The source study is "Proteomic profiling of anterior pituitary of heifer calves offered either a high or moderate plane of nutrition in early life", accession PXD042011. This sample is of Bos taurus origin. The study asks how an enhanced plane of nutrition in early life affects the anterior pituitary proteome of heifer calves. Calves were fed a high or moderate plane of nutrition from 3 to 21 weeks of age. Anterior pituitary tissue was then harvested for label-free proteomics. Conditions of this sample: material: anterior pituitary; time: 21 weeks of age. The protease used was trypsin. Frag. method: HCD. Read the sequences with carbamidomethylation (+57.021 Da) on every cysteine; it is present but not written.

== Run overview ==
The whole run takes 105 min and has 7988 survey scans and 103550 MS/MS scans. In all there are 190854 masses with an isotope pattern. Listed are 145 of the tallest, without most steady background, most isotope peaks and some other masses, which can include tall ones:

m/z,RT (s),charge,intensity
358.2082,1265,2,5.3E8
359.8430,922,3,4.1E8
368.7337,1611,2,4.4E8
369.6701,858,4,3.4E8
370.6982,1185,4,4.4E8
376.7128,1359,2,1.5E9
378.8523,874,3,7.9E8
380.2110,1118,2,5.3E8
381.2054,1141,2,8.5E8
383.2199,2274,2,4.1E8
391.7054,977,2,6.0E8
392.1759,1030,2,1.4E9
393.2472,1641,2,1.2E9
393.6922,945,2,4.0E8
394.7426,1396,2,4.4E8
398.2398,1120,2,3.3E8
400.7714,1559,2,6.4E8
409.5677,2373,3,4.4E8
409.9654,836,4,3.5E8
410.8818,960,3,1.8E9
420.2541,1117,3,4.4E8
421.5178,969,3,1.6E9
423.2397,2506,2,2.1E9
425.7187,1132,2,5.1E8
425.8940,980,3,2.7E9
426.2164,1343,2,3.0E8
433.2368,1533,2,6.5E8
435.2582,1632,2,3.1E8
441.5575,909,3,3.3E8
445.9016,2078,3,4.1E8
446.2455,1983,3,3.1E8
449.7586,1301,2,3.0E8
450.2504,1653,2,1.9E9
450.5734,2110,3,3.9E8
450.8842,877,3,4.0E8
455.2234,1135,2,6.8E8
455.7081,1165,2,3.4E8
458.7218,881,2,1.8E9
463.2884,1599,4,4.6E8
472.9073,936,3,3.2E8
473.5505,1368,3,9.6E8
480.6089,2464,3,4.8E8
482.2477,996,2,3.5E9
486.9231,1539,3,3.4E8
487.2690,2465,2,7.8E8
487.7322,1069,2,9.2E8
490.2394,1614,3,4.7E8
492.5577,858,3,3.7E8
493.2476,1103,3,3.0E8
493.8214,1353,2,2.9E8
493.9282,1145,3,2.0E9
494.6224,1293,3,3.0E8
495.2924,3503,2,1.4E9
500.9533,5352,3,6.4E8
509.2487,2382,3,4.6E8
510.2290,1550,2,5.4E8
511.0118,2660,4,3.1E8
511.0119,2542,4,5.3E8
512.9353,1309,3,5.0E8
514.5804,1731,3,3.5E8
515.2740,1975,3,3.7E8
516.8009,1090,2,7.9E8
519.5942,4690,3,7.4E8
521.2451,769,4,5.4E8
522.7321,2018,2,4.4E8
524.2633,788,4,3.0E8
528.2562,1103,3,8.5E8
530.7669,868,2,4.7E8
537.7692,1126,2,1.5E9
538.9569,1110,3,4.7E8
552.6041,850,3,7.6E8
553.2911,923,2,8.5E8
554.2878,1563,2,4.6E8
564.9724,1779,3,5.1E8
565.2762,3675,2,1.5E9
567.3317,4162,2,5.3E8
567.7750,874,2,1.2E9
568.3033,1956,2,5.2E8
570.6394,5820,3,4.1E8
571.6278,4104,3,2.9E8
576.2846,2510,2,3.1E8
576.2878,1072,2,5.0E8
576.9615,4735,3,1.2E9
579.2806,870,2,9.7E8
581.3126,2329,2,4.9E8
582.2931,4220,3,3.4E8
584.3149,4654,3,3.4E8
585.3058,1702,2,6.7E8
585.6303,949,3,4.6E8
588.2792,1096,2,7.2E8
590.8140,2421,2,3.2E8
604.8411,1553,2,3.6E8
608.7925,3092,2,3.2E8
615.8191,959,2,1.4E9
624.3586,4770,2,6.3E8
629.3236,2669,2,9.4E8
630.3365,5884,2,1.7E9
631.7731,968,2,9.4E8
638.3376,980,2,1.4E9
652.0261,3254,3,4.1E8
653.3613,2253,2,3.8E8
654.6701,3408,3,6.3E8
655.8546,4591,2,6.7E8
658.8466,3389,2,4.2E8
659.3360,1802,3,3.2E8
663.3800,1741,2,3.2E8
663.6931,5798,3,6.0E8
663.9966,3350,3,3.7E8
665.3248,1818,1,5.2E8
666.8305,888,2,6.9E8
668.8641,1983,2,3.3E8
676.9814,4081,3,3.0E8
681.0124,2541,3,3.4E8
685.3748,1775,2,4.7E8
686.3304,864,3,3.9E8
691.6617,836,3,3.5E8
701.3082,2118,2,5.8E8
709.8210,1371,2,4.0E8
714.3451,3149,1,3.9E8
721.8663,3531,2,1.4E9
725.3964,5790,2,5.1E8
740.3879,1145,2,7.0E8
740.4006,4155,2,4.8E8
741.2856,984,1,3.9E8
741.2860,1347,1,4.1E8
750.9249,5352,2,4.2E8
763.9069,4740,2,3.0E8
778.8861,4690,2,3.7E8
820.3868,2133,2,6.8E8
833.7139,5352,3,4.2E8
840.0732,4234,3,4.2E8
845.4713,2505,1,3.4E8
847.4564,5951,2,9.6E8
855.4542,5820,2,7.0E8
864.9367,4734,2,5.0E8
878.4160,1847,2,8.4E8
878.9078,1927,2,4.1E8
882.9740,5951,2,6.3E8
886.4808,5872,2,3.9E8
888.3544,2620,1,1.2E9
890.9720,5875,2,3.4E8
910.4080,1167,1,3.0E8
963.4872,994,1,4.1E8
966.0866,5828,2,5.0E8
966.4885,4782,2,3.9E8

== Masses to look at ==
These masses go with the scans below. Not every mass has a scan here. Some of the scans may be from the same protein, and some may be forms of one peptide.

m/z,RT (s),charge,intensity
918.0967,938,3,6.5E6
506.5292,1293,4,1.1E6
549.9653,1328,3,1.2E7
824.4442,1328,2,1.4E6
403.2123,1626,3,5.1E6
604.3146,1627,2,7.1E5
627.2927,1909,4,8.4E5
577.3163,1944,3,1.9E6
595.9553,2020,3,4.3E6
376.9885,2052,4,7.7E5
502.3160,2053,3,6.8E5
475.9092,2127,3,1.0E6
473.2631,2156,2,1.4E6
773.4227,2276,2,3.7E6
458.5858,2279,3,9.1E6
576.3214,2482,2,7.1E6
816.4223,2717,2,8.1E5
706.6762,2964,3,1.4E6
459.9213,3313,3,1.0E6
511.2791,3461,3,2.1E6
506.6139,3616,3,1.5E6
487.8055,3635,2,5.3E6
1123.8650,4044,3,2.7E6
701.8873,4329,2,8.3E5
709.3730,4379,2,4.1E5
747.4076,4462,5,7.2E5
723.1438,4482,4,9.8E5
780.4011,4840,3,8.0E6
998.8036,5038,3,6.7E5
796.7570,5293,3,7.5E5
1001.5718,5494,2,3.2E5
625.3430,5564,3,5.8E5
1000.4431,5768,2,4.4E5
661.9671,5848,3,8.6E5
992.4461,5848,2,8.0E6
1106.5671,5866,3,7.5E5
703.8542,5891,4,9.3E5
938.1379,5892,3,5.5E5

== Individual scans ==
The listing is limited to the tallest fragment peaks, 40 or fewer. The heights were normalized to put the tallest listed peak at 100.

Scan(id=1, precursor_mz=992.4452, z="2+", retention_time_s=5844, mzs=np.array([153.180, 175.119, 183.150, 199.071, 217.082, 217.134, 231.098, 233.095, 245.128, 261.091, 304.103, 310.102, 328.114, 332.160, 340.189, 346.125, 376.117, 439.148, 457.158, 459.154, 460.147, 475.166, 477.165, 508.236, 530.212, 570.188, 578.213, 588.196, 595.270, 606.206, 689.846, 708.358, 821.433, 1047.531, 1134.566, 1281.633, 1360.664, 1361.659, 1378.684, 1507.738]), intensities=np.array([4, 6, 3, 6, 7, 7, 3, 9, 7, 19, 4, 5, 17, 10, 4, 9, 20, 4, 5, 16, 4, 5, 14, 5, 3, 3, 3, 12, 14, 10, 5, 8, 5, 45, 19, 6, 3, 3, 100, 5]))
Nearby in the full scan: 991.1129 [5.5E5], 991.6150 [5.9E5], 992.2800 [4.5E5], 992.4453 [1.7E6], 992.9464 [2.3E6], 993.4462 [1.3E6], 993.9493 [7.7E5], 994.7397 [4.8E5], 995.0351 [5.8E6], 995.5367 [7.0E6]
Rank 1: MEDTEPFSPELLSAMMR
Estimated confidence: high
Peak annotations: 175.119 is y1; 199.071 is internal-DT-18; 217.082 is internal-DT; 217.134 is internal-PF-28; 231.098 is internal-TE; 233.095 is a2; 245.128 is internal-PF; 261.091 is b2; 328.114 is internal-EDT-18; 332.160 is internal-PFS; 340.189 is internal-PEL; 346.125 is internal-EDT; 376.117 is b3; 459.154 is b4-18; 475.166 is internal-EDTE; 477.165 is b4; 508.236 is y4; 578.213 is a5; 588.196 is b5-18; 595.270 is y5; 606.206 is b5; 689.846 is y12^2; 708.358 is y6; 821.433 is y7; 1047.531 is y9; 1134.566 is y10; 1281.633 is y11; 1360.664 is y12-18; 1361.659 is y12-17; 1378.684 is y12; 1507.738 is y13

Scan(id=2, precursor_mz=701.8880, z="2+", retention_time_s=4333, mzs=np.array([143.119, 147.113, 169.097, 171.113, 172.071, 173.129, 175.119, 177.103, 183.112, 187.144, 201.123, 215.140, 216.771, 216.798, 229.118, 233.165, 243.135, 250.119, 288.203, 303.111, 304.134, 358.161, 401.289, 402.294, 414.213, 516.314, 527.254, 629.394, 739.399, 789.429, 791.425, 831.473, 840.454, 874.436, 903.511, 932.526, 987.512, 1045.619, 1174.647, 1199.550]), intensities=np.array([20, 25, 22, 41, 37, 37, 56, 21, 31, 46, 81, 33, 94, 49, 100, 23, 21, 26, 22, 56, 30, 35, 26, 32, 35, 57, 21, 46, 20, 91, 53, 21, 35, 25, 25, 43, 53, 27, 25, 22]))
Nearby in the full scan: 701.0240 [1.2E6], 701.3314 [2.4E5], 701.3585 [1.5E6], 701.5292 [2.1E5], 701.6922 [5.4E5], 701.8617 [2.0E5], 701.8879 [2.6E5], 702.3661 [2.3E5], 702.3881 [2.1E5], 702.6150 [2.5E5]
Rank 1: VEELTTDLEILK
Estimated confidence: fairly high
Peak annotations: 147.113 is y1; 201.123 is a2; 229.118 is b2; 358.161 is b3; 831.473 is y7; 932.526 is y8; 1045.619 is y9; 1174.647 is y10

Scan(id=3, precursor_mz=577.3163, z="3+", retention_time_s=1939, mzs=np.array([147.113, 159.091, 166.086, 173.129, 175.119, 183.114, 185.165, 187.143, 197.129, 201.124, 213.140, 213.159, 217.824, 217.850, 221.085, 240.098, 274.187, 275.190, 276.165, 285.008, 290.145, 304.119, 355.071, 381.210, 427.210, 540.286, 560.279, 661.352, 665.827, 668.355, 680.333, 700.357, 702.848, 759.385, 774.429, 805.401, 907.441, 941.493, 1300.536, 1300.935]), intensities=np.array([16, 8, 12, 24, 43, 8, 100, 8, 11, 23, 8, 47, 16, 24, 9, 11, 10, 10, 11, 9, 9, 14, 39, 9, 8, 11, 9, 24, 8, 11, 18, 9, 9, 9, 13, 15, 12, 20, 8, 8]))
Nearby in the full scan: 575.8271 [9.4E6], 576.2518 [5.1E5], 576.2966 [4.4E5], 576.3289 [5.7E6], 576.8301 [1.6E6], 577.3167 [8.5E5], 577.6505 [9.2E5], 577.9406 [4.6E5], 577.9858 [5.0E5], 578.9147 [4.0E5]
Rank 1: LVLTQEQLHQLHDR
Estimated confidence: high
Peak annotations: 175.119 is y1; 185.165 is a2; 213.159 is b2; 290.145 is y2; 427.210 is y3; 540.286 is y4; 668.355 is y5; 702.848 is y11^2; 759.385 is y12^2; 805.401 is y6

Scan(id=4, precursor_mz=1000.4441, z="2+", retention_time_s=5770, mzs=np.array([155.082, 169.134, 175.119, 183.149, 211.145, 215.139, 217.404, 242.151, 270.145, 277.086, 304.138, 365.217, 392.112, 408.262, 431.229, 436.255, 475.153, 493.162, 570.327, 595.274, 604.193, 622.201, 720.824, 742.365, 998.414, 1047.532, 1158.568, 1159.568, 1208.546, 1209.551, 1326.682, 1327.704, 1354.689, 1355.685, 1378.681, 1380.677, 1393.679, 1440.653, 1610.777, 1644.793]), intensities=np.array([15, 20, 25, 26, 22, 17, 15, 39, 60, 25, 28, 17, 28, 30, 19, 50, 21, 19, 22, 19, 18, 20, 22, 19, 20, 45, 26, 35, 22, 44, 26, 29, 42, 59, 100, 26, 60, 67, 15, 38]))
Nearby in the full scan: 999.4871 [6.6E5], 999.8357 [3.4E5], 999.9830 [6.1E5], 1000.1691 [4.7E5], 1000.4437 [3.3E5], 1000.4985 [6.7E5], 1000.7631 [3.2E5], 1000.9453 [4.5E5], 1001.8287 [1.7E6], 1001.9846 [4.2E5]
Compared with scan 1, the neutral mass is about 16.00 Da heavier. The peaks in common include scan 1's y1, y5, y9 and y12. Shifted by that mass: that scan's b2 to 277.086, b3 to 392.112, b4 to 493.162, b5 to 622.201.
Rank 1: M(+15.99)EDTEPFSPELLSAMMR
Estimated confidence: fairly high
Peak annotations: 175.119 is y1; 277.086 is b2; 392.112 is b3; 475.153 is b4-18; 493.162 is b4; 595.274 is y5; 604.193 is b5-18; 622.201 is b5; 1047.532 is y9; 1378.681 is y12

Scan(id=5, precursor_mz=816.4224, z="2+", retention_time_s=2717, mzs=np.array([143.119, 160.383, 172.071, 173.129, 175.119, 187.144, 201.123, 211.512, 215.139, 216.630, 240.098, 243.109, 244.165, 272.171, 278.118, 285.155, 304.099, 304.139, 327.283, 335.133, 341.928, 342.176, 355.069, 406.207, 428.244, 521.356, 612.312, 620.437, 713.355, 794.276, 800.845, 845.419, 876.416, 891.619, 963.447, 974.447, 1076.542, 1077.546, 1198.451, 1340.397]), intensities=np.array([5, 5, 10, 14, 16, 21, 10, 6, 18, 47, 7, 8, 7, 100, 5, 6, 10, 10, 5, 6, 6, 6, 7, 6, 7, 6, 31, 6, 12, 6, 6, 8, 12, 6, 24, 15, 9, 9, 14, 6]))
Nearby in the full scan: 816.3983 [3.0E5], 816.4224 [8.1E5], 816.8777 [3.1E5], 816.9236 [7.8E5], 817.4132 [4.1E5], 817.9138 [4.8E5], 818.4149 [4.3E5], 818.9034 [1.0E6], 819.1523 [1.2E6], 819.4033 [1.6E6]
Rank 1: TIVNQLSYTPQDPR
Estimated confidence: high
Peak annotations: 173.129 is internal-LS-28; 175.119 is y1; 187.144 is a2; 201.123 is internal-LS; 215.139 is b2; 243.109 is internal-NQ; 272.171 is y2; 342.176 is internal-VNQ; 428.244 is b4; 612.312 is y5; 713.355 is y6; 876.416 is y7; 963.447 is y8; 1076.542 is y9; 1077.546 is y9 13C

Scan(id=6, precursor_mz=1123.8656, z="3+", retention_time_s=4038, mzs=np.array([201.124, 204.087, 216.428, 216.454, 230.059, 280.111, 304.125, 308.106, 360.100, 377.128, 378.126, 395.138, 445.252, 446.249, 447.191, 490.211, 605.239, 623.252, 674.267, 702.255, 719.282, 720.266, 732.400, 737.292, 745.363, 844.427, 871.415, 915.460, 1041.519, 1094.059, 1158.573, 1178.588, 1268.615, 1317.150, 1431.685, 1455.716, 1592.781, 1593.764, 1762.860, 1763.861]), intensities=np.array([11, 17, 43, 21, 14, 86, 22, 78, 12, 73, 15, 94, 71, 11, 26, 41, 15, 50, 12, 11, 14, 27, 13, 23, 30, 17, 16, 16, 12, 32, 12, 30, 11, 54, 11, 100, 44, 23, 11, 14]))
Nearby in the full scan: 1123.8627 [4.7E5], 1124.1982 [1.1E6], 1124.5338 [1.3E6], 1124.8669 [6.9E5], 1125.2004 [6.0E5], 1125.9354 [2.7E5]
Rank 1: CFSIDNPGYEPEVVAVHPGGETVAVGGADGNVR
Estimated confidence: fairly high
Peak annotations: 201.124 is internal-SI; 280.111 is a2; 308.106 is b2; 377.128 is b3-18; 395.138 is b3; 445.252 is y4; 490.211 is b4-18; 605.239 is b5-18; 623.252 is b5; 719.282 is b6-18; 720.266 is b6-17; 737.292 is b6; 745.363 is y8; 844.427 is y9; 915.460 is y10; 1094.059 is y23^2; 1158.573 is y24^2; 1268.615 is y26^2; 1317.150 is y27^2; 1431.685 is y29^2; 1455.716 is y16; 1592.781 is y17

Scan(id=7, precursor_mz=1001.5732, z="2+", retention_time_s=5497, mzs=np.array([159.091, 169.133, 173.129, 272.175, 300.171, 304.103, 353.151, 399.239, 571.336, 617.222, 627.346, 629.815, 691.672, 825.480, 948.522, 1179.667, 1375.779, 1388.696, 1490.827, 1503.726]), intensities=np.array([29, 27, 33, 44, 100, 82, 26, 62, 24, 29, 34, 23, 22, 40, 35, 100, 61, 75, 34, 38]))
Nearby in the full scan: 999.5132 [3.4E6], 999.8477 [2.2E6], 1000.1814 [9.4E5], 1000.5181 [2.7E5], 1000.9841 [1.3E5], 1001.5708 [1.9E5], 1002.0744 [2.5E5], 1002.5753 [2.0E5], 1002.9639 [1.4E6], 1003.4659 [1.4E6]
Rank 1: WLVIDPVPASVPTQVVGPK
Estimated confidence: fairly high
Peak annotations: 159.091 is imm(W); 272.175 is a2; 300.171 is b2; 399.239 is b3; 627.346 is b5; 825.480 is y8; 1179.667 is y12; 1375.779 is b13; 1490.827 is y15

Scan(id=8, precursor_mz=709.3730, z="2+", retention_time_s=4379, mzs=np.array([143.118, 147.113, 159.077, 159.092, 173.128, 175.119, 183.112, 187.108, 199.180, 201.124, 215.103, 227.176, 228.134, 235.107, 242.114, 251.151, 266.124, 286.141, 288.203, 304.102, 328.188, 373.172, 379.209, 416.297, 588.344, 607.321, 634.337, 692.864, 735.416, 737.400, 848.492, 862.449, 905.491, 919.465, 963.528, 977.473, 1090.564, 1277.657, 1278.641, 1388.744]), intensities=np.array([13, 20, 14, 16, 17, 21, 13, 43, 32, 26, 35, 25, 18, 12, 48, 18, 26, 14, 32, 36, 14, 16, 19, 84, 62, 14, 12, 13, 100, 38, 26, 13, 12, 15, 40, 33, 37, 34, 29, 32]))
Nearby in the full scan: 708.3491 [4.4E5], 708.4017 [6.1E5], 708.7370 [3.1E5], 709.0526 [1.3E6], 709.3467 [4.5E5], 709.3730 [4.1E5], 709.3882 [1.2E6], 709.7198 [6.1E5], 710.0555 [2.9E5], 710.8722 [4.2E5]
Rank 1: DVILDDLSITGEK
Estimated confidence: high
Peak annotations: 147.113 is y1; 187.108 is a2; 215.103 is b2; 328.188 is b3; 634.337 is y6; 862.449 is y8; 977.473 is y9; 1090.564 is y10

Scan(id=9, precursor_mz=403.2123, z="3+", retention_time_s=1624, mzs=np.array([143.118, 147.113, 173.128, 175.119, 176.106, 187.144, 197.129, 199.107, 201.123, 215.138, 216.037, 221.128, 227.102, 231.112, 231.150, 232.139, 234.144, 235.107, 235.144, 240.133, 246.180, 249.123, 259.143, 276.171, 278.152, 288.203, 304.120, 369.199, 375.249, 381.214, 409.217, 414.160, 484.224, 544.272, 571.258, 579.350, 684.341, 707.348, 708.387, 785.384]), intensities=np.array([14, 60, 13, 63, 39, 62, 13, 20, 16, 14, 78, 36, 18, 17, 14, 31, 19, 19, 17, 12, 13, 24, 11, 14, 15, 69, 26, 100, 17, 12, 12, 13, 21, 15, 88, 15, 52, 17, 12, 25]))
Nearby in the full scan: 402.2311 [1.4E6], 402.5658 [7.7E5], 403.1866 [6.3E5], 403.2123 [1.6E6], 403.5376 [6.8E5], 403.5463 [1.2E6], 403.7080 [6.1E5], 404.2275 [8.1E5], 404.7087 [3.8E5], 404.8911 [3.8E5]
Rank 1: FKFTISDHGR
Estimated confidence: high
Peak annotations: 175.119 is y1; 232.139 is y2; 259.143 is b2-17; 276.171 is b2; 369.199 is y3; 484.224 is y4; 571.258 is y5; 684.341 is y6; 785.384 is y7

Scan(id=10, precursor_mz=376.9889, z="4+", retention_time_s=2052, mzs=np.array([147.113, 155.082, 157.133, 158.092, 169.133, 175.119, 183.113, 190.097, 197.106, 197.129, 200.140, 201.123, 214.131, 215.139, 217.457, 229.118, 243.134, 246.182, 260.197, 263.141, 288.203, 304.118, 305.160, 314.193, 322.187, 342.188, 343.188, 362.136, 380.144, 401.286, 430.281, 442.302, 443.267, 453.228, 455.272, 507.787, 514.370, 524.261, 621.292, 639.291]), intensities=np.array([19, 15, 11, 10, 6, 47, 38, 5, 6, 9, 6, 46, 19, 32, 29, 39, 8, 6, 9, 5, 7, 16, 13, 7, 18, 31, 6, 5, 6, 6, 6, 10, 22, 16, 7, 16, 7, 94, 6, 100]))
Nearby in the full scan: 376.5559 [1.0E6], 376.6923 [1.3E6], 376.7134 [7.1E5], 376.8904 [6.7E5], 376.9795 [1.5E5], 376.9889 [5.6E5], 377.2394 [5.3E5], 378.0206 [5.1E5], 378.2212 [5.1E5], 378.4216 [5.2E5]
Rank 1: GRQLPGVNIKPVVK
Estimated confidence: fairly high
Peak annotations: 147.113 is y1; 197.106 is b2-17; 214.131 is b2; 246.182 is y2; 314.193 is a3; 342.188 is b3; 442.302 is y4; 455.272 is b4

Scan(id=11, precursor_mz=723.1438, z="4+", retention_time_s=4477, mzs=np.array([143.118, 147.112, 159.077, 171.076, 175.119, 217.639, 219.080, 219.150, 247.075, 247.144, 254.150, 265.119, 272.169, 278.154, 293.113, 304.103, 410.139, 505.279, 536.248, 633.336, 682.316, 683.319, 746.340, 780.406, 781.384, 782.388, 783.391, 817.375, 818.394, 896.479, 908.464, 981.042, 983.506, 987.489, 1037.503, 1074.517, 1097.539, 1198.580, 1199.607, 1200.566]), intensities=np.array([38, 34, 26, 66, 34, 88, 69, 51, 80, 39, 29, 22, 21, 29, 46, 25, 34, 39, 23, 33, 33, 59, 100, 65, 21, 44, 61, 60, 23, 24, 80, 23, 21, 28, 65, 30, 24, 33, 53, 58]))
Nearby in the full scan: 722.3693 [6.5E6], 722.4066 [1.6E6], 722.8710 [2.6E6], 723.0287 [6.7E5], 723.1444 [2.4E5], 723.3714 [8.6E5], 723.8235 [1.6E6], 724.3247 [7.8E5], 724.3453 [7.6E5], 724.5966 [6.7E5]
Rank 1: RTIEGLRGPPPSGIATLVSGIAGEEQQR
Estimated confidence: low
Peak annotations: 175.119 is y1; 746.340 is y6; 817.375 is y7; 987.489 is y9; 1074.517 is y10
Likely also present: DMYEQFQNIMK/2 at m/z 723.82, with 147.112 is y1; 247.075 is b2; 278.154 is y2; 410.139 is b3; 505.279 is y4; 633.336 is y5; 780.406 is y6; 908.464 is y7; 1037.503 is y8; 1200.566 is y9

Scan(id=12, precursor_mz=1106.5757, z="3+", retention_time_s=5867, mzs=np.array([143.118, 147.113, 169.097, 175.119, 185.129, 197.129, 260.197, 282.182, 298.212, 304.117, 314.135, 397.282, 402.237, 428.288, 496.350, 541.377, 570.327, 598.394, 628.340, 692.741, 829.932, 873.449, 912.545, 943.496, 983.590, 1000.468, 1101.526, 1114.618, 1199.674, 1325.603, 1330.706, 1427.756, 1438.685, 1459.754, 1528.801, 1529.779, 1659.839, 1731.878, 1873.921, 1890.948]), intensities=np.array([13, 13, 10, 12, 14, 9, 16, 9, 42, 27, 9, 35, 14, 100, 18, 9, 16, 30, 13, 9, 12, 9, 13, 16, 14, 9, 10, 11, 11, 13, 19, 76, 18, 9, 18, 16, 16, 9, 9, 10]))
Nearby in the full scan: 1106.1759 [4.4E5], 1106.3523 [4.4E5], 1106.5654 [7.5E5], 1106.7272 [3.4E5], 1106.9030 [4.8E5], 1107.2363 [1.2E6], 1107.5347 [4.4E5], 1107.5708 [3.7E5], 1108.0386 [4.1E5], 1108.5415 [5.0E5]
Rank 1: AILVVFANKQDMEQAMTPSEMANSLGLPALK
Estimated confidence: fairly high
Peak annotations: 147.113 is y1; 169.097 is internal-PA; 185.129 is b2; 260.197 is y2; 282.182 is internal-LPA; 298.212 is b3; 314.135 is internal-PSE; 397.282 is b4; 428.288 is y4; 496.350 is b5; 541.377 is y5; 598.394 is y6; 829.932 is b15^2; 912.545 is y9; 983.590 is y10; 1114.618 is y11; 1199.674 is b11; 1330.706 is b12; 1427.756 is y14; 1459.754 is b13; 1528.801 is y15; 1659.839 is y16; 1873.921 is b17-17; 1890.948 is b17

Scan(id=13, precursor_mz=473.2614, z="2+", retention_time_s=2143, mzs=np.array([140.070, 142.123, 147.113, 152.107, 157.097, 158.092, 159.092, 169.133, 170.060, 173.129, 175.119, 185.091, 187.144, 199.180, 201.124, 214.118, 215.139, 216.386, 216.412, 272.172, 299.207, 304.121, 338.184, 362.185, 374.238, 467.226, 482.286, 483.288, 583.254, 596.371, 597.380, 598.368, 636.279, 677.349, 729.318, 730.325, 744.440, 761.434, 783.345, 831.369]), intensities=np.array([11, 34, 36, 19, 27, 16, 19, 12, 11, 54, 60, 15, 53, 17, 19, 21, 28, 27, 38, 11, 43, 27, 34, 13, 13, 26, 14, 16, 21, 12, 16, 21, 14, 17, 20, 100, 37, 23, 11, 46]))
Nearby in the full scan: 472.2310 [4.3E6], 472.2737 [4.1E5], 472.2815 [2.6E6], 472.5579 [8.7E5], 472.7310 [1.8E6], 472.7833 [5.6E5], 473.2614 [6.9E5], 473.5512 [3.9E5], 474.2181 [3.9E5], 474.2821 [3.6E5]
Rank 1: SPYNLVPR
Estimated confidence: fairly high
Peak annotations: 157.097 is a2; 158.092 is y1-17; 175.119 is y1; 185.091 is b2; 272.172 is y2; 598.368 is y5; 761.434 is y6

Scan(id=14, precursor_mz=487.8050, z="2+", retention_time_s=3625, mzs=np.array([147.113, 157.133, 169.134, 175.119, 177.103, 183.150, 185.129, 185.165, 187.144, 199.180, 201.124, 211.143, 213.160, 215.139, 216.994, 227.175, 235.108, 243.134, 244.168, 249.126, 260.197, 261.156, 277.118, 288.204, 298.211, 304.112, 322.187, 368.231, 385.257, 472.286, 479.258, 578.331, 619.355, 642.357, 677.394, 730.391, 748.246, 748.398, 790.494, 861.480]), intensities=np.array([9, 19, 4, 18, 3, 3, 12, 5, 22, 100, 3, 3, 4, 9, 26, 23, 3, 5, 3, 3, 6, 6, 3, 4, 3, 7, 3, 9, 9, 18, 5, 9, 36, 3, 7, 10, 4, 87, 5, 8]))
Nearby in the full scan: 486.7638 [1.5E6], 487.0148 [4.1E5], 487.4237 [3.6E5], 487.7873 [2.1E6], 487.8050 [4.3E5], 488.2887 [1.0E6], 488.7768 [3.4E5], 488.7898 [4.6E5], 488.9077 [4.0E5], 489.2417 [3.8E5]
Compared with scan 12, the neutral mass is about 2343.11 Da lighter. The peaks in common include that scan's b2, b3 and y1.
Rank 1: AILVVFANK
Estimated confidence: fairly high
Peak annotations: 147.113 is y1; 157.133 is a2; 185.129 is b2; 261.156 is y2; 298.211 is b3; 479.258 is y4; 578.331 is y5; 677.394 is y6; 790.494 is y7

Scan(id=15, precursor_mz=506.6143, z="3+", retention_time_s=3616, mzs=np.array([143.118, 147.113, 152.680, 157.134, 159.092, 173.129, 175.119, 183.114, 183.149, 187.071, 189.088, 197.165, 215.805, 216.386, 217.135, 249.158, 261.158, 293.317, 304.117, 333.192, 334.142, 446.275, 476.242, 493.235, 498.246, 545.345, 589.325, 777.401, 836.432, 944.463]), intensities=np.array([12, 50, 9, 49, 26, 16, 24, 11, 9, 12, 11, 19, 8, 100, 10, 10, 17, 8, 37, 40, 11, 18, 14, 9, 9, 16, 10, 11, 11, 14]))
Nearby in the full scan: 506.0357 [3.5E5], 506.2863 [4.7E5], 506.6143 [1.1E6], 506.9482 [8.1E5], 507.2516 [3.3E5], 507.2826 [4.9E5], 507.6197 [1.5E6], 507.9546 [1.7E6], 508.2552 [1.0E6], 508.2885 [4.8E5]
Rank 1: KIGEFFNHVIWK
Estimated confidence: fairly high
Peak annotations: 147.113 is y1; 159.092 is imm(W); 333.192 is y2; 334.142 is internal-GEF; 446.275 is y3; 498.246 is internal-FNHV; 545.345 is y4; 836.432 is b7

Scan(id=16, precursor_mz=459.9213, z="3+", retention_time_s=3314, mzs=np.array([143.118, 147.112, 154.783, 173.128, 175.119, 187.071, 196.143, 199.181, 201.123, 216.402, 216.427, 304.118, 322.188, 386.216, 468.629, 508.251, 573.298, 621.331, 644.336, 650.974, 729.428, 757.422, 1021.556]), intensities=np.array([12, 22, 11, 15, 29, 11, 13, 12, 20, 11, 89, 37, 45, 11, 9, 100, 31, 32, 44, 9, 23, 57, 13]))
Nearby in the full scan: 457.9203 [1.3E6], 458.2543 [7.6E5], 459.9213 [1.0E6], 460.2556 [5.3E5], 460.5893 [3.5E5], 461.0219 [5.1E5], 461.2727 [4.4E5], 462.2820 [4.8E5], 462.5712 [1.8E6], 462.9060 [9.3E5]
Rank 1: SLRTDALIGEFR
Estimated confidence: high
Peak annotations: 173.128 is a2; 175.119 is y1; 187.071 is internal-DA; 201.123 is b2; 322.188 is y2; 508.251 is y4; 573.298 is b5; 621.331 is y5; 644.336 is b6; 729.428 is a7; 757.422 is b7

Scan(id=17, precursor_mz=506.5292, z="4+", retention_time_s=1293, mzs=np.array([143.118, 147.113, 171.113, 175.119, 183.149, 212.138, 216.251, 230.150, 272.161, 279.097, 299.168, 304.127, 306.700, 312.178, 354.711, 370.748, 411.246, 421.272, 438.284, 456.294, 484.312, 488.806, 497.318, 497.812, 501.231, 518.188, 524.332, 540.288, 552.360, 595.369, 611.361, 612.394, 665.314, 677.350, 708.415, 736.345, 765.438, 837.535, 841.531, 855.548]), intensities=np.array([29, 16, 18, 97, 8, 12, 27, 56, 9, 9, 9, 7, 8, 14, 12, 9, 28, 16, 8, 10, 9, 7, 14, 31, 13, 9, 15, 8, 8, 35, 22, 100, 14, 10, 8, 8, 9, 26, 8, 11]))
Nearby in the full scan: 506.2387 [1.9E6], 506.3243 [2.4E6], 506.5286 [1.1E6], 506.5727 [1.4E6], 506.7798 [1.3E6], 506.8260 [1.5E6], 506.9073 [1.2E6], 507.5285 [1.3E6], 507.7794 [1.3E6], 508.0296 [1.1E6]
Rank 1: HRLVLTQEQLHQLHDR
Estimated confidence: low
Peak annotations: 175.119 is y1; 540.288 is y4
Likely also present: QEYDESGPSIVHR/3 at m/z 506.24, with 312.178 is y2; 411.246 is y3; 524.332 is y4; 611.361 is y5; 708.415 is y6; 765.438 is y7

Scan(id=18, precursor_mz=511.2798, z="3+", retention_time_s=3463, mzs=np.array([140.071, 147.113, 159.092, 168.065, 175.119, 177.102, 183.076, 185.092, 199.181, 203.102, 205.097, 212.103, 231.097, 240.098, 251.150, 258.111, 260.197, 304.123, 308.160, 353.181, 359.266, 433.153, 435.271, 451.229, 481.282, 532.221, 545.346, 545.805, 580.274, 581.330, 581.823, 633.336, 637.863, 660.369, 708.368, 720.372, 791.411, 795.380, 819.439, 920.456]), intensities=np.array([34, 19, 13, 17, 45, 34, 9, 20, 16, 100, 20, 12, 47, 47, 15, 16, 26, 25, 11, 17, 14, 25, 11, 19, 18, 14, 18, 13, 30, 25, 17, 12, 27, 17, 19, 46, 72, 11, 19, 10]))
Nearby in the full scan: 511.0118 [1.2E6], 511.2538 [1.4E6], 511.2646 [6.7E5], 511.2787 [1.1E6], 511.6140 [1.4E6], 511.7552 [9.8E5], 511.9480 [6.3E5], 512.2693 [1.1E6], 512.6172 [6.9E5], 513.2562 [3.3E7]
Rank 1: EQLAELRQEFLR
Estimated confidence: high
Peak annotations: 175.119 is y1; 240.098 is b2-18; 258.111 is b2; 353.181 is b3-18; 435.271 is y3; 481.282 is y7^2; 545.805 is y8^2; 637.863 is y10^2

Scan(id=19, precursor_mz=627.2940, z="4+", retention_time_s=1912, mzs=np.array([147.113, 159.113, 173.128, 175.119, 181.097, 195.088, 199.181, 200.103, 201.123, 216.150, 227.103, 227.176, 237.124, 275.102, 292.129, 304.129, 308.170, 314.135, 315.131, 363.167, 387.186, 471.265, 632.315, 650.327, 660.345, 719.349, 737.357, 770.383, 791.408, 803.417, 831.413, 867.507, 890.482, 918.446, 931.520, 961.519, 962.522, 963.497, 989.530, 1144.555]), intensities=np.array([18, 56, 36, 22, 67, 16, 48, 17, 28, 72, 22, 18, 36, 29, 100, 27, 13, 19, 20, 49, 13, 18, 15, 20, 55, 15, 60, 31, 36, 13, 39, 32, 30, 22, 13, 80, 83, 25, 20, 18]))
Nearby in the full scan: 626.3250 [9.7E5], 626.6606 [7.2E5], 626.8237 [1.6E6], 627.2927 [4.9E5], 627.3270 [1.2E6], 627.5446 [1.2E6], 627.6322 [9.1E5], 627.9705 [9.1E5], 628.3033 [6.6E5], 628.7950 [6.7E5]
Rank 1: SVGHIFEMDDNDSQKEEEIRK
Estimated confidence: low
Peak annotations: 147.113 is y1; 159.113 is a2; 737.357 is y12-17^2; 770.383 is b7; 803.417 is y6; 931.520 is y7

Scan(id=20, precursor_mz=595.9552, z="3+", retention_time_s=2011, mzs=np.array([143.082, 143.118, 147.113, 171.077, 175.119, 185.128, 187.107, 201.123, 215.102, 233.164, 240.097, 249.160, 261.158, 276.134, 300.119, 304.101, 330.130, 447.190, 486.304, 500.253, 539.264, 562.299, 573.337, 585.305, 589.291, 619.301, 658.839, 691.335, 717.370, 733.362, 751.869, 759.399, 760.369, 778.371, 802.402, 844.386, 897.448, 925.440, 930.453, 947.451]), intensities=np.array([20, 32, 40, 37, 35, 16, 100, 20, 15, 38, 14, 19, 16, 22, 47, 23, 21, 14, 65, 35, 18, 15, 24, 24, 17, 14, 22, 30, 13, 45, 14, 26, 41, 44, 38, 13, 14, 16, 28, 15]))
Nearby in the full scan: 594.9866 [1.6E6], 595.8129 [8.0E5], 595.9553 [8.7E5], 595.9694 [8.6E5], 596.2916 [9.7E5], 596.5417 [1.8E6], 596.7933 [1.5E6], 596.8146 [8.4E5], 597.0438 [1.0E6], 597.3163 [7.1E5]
Rank 1: RLEYESFQCGQQIK
Estimated confidence: fairly high
Peak annotations: 147.113 is y1; 539.264 is y9-18^2; 562.299 is b4; 573.337 is y5; 691.335 is b5; 733.362 is y6; 760.369 is b6-18; 778.371 is b6; 844.386 is y7-17; 897.448 is a7; 925.440 is b7

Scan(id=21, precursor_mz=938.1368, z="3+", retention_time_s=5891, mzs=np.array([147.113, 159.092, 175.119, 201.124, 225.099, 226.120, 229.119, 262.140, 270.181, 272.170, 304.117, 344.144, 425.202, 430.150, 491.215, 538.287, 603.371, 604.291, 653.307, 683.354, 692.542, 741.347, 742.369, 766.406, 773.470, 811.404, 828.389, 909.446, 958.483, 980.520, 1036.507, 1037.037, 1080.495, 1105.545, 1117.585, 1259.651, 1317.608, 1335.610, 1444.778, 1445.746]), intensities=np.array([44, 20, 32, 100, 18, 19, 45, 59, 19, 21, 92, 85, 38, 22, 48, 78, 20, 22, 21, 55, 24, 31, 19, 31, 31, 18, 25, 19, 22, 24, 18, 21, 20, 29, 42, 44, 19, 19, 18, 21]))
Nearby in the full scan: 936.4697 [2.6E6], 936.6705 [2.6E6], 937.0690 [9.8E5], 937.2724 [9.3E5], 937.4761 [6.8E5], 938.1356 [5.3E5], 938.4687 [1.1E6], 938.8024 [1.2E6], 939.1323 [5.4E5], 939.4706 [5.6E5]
Rank 1: DLDFLHSVFQDQHLHTLLDLYDK
Estimated confidence: high
Peak annotations: 147.113 is y1; 201.124 is a2; 225.099 is internal-HS; 229.119 is b2; 262.140 is y2; 344.144 is b3; 425.202 is y3; 491.215 is b4; 538.287 is y4; 604.291 is b5; 653.307 is y5; 741.347 is b6; 766.406 is y6; 828.389 is b7; 909.446 is b8-18; 980.520 is y8; 1036.507 is y17^2; 1117.585 is y9; 1317.608 is b11

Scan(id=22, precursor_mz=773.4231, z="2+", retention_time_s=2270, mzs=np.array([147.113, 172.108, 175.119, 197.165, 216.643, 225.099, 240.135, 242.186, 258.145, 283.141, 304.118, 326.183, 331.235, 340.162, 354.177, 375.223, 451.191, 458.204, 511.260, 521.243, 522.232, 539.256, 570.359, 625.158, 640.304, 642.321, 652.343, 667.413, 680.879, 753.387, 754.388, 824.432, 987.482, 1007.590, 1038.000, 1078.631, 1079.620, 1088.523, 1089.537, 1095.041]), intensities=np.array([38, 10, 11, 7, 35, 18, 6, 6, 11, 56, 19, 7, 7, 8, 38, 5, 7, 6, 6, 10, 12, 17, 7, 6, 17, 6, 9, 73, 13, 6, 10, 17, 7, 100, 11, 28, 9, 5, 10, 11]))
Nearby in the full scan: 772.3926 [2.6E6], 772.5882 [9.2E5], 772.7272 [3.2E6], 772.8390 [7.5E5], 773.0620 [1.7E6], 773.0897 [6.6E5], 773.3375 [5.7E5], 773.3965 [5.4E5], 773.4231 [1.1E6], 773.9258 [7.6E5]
Rank 1: GGAPGQAPGSVPGPGLVK
Estimated confidence: fairly high
Peak annotations: 147.113 is y1; 283.141 is b4; 340.162 is b5; 354.177 is internal-APGQ; 451.191 is b6-17; 511.260 is a7; 521.243 is b7-18; 522.232 is b7-17; 539.256 is b7; 570.359 is y6; 667.413 is y7; 680.879 is y15^2; 1007.590 is y11; 1078.631 is y12

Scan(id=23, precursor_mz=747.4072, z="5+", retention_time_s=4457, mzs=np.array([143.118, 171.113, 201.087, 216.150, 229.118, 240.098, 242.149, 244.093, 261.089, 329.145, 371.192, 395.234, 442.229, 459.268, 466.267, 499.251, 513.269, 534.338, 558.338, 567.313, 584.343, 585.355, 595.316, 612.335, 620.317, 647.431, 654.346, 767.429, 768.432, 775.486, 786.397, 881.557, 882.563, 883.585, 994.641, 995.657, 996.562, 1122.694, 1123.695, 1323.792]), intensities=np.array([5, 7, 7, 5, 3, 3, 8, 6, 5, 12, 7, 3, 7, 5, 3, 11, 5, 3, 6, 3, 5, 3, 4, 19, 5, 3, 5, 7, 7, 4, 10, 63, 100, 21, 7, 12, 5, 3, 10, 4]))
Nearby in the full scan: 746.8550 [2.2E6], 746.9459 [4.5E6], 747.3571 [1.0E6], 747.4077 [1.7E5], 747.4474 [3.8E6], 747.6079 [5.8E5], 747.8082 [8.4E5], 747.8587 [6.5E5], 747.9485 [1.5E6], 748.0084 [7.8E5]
Rank 1: LALHVLQQQGLIPEHVESRPLYSPLQPDIEQGK
Estimated confidence: low
Peak annotations: 534.338 is b5; 647.431 is b6; 775.486 is b7; 786.397 is y7
Likely also present: AVAEQIPLLVQGVR/2 at m/z 746.95, with 171.113 is b2; 242.149 is b3; 371.192 is b4; 459.268 is y4; 499.251 is b5; 558.338 is y5; 612.335 is b6; 881.557 is y8; 994.641 is y9; 1122.694 is y10

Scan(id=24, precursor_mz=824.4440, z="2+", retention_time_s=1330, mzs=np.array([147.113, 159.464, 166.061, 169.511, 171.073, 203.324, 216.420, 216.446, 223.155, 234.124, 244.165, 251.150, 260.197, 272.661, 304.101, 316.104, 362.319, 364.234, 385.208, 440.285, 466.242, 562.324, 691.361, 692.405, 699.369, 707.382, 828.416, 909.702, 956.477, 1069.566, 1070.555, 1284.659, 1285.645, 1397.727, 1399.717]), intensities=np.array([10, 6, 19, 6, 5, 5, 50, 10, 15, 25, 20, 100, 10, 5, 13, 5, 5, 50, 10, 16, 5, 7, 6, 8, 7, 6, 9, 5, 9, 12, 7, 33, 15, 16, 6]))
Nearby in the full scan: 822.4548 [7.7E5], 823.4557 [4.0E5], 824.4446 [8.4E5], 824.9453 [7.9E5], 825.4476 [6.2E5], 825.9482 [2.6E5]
Rank 1: LHISQLQHENSTLK
Estimated confidence: high
Peak annotations: 147.113 is y1; 223.155 is a2; 251.150 is b2; 260.197 is y2; 364.234 is b3; 466.242 is internal-HISQ; 562.324 is y5; 691.361 is y6; 692.405 is b6; 699.369 is y12^2; 828.416 is y7; 956.477 is y8; 1069.566 is y9; 1284.659 is y11; 1397.727 is y12

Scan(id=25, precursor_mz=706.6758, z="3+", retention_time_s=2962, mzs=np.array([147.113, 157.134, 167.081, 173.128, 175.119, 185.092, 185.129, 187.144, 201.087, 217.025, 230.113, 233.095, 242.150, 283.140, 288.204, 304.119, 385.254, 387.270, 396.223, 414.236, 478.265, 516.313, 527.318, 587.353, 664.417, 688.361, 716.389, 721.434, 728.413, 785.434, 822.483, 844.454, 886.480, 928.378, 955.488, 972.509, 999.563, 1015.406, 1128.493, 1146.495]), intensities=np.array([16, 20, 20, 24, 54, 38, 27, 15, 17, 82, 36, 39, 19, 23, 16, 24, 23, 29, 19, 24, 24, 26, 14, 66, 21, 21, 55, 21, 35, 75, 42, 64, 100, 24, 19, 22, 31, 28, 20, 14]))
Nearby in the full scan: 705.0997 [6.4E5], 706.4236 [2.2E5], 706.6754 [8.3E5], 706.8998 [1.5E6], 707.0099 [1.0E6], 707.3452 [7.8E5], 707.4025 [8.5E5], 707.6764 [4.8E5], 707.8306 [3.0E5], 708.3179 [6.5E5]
Rank 1: EMAEERAESLQQEAEVLR
Estimated confidence: fairly high
Peak annotations: 175.119 is y1; 233.095 is a2; 288.204 is y2; 387.270 is y3; 516.313 is y4; 587.353 is y5; 716.389 is y6; 844.454 is y7; 928.378 is b8-18; 955.488 is y8-17; 972.509 is y8; 1015.406 is b9-18; 1128.493 is b10-18; 1146.495 is b10
Likely also present: LATQLTGPVM(+15.99)PIR/2 at m/z 706.90, with 185.129 is b2; 385.254 is y3; 414.236 is b4; 527.318 is b5; 728.413 is y6; 785.434 is y7; 886.480 is y8; 999.563 is y9

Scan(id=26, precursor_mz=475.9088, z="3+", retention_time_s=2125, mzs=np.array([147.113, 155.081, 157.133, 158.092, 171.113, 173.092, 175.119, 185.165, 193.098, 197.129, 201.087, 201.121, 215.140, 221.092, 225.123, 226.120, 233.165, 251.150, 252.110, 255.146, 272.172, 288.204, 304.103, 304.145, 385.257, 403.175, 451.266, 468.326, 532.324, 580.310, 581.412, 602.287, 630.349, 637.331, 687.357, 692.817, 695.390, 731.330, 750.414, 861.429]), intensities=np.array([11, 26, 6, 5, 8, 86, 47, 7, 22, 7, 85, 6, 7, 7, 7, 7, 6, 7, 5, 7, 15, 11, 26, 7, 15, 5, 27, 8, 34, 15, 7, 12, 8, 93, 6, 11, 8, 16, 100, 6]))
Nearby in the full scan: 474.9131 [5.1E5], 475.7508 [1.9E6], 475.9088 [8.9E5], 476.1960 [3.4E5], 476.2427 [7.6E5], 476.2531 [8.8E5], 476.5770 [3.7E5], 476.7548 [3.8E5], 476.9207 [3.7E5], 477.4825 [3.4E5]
Rank 1: SRQTEEYFLPR
Estimated confidence: high
Peak annotations: 158.092 is y1-17; 175.119 is y1; 255.146 is y2-17; 272.172 is y2; 385.257 is y3; 532.324 is y4; 602.287 is b5; 695.390 is y5; 731.330 is b6
Likely also present: AELGEYIR/2 at m/z 475.75, with 201.087 is b2; 288.204 is y2; 451.266 is y3; 580.310 is y4; 637.331 is y5; 750.414 is y6

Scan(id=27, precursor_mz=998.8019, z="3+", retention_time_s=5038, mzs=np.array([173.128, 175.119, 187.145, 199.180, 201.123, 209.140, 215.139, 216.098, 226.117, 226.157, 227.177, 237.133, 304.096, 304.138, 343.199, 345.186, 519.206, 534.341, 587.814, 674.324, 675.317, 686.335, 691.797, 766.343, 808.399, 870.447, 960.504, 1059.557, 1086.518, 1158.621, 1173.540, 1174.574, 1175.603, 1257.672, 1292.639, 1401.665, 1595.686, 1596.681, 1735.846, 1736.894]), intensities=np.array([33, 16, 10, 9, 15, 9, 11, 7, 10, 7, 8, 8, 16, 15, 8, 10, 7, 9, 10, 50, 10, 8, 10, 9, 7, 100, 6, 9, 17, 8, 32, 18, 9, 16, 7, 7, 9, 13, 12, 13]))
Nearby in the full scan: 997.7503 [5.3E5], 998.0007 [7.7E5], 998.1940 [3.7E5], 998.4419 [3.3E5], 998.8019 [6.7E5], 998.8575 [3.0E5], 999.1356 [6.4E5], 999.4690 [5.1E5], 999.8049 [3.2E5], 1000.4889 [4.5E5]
Rank 1: TSNTDGVNSFLDKVDEVSSEPVPESWR
Estimated confidence: fairly high
Peak annotations: 175.119 is y1; 216.098 is internal-NT; 343.199 is internal-DKV; 519.206 is b5; 674.324 is y5; 870.447 is y7; 1086.518 is y9; 1173.540 is y10; 1401.665 is y12

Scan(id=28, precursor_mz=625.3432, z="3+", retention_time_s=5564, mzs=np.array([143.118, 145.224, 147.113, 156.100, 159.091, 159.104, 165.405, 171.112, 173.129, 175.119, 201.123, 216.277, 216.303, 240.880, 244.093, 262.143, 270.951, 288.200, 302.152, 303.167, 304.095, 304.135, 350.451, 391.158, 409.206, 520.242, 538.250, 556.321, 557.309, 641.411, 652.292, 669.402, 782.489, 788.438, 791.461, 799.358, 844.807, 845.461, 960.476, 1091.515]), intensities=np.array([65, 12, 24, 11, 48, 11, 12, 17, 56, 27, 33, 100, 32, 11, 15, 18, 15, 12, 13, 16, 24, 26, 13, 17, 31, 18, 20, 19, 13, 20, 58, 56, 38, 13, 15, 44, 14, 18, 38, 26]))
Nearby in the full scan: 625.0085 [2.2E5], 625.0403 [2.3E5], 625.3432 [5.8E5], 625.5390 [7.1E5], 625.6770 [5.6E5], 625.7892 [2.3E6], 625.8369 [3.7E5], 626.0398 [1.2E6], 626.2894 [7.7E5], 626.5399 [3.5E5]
Rank 1: RTQLGLIMDGWNSLIR as its M+1 isotope
Estimated confidence: high
Peak annotations: 159.091 is imm(W); 175.119 is y1; 288.200 is y2; 304.095 is internal-MDG; 556.321 is b5; 641.411 is a6; 669.402 is b6; 782.489 is b7; 788.438 is y6; 845.461 is y7; 960.476 is y8; 1091.515 is y9

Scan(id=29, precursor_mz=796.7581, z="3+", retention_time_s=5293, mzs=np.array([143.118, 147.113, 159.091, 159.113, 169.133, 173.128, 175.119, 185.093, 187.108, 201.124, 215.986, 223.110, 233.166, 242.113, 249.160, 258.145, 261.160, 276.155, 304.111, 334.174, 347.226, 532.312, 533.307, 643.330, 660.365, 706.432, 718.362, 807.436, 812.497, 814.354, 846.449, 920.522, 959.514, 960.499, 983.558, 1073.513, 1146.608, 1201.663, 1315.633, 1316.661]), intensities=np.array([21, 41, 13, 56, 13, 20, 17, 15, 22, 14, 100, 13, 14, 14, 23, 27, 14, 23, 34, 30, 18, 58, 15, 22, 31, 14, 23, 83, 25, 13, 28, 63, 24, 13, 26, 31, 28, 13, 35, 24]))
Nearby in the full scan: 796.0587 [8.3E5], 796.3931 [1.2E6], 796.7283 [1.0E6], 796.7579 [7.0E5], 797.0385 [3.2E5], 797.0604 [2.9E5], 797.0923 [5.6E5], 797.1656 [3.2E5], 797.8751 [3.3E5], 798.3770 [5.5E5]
Rank 1: ERVEELTTDLEILKAEIEEK as its M+1 isotope
Estimated confidence: fairly high
Peak annotations: 147.113 is y1; 258.145 is y2-18; 276.155 is y2; 718.362 is y6; 807.436 is y14-18^2; 846.449 is y7; 1073.513 is b9; 1201.663 is y10; 1315.633 is b11

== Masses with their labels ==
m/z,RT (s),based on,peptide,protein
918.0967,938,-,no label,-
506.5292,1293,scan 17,HRLVLTQEQLHQLHDR (uncertain),"DCTN1, if the peptide is right"
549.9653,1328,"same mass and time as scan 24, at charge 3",LHISQLQHENSTLK,DCTN1
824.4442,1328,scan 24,LHISQLQHENSTLK,DCTN1
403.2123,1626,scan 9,FKFTISDHGR,WDR1
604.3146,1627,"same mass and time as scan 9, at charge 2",FKFTISDHGR,WDR1
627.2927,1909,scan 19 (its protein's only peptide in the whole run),SVGHIFEMDDNDSQKEEEIRK (uncertain),"NAB2, if the peptide is right (rests on one peptide)"
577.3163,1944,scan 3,LVLTQEQLHQLHDR,DCTN1
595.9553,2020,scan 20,RLEYESFQCGQQIK,GOLM2
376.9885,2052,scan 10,GRQLPGVNIKPVVK,DYSF
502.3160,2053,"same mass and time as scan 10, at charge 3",GRQLPGVNIKPVVK,DYSF
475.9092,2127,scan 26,SRQTEEYFLPR,NADSYN1
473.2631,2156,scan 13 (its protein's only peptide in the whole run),SPYNLVPR,GNPAT (rests on one peptide)
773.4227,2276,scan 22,GGAPGQAPGSVPGPGLVK,DCTN1
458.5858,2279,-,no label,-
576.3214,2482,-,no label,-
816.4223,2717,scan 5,TIVNQLSYTPQDPR,NADSYN1
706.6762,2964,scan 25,EMAEERAESLQQEAEVLR,DCTN1
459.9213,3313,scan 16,SLRTDALIGEFR,DYSF
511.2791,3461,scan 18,EQLAELRQEFLR,GOLM2
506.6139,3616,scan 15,KIGEFFNHVIWK,SACM1L
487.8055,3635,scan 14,AILVVFANK,ARL1
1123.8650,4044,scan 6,CFSIDNPGYEPEVVAVHPGGETVAVGGADGNVR,WDR1
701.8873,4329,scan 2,VEELTTDLEILK,DCTN1
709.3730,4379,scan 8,DVILDDLSITGEK,DYSF
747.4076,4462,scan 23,LALHVLQQQGLIPEHVESRPLYSPLQPDIEQGK (uncertain),"DYSF, if the peptide is right"
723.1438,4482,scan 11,RTIEGLRGPPPSGIATLVSGIAGEEQQR (uncertain),"a variant or close relative of DCTN1, if the peptide is right"
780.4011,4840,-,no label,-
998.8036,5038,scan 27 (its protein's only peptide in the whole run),TSNTDGVNSFLDKVDEVSSEPVPESWR,SLC27A2 (rests on one peptide)
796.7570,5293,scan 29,ERVEELTTDLEILKAEIEEK as its M+1 isotope,DCTN1
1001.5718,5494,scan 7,WLVIDPVPASVPTQVVGPK,CC2D1A
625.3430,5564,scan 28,RTQLGLIMDGWNSLIR as its M+1 isotope,SACM1L
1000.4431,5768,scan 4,M(+15.99)EDTEPFSPELLSAMMR,GNAO1
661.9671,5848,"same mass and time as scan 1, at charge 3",MEDTEPFSPELLSAMMR,GNAO1
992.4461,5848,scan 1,MEDTEPFSPELLSAMMR,GNAO1
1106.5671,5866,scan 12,AILVVFANKQDMEQAMTPSEMANSLGLPALK,ARL1
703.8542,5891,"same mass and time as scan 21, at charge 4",DLDFLHSVFQDQHLHTLLDLYDK,CASK
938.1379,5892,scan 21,DLDFLHSVFQDQHLHTLLDLYDK,CASK

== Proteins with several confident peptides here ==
- Scans 2, 3, 22, 24, 25 and 29: 6 peptides of Dynactin subunit 1 (DCTN1, A0A3Q1LJA4). These scans cover residues 350-387, 1104-1121, 1135-1148 and 1298-1311 of its 1314 residues. Scans 11 and 17 may belong here too.
- Scans 5 and 26: 2 peptides of Glutamine-dependent NAD(+) synthetase (NADSYN1, Q3ZBF0). These scans cover residues 135-145 and 393-406 of its 706 residues.
- Scans 6 and 9: 2 peptides of WD repeat-containing protein 1 (WDR1, Q2KJH4). These scans cover residues 181-190 and 438-470 of its 606 residues.
- Scans 8, 10 and 16: 3 peptides of Dysferlin (DYSF, A6QQP7). These scans cover residues 231-244, 293-304 and 1849-1861 of its 2107 residues. Scan 23 may belong here too.
- Scans 12 and 14: 2 peptides of ADP-ribosylation factor-like protein 1 (ARL1, Q2YDM1). These scans cover residues 119-149 of its 181 residues.
- Scans 15 and 28: 2 peptides of Phosphatidylinositol-3-phosphatase SAC1 (SACM1L, A6QL88). These scans cover residues 80-91 and 465-480 of its 587 residues.
- Scans 18 and 20: 2 peptides of Protein GOLM2 (GOLM2, A2VE10). These scans cover residues 128-139 and 157-170 of its 380 residues.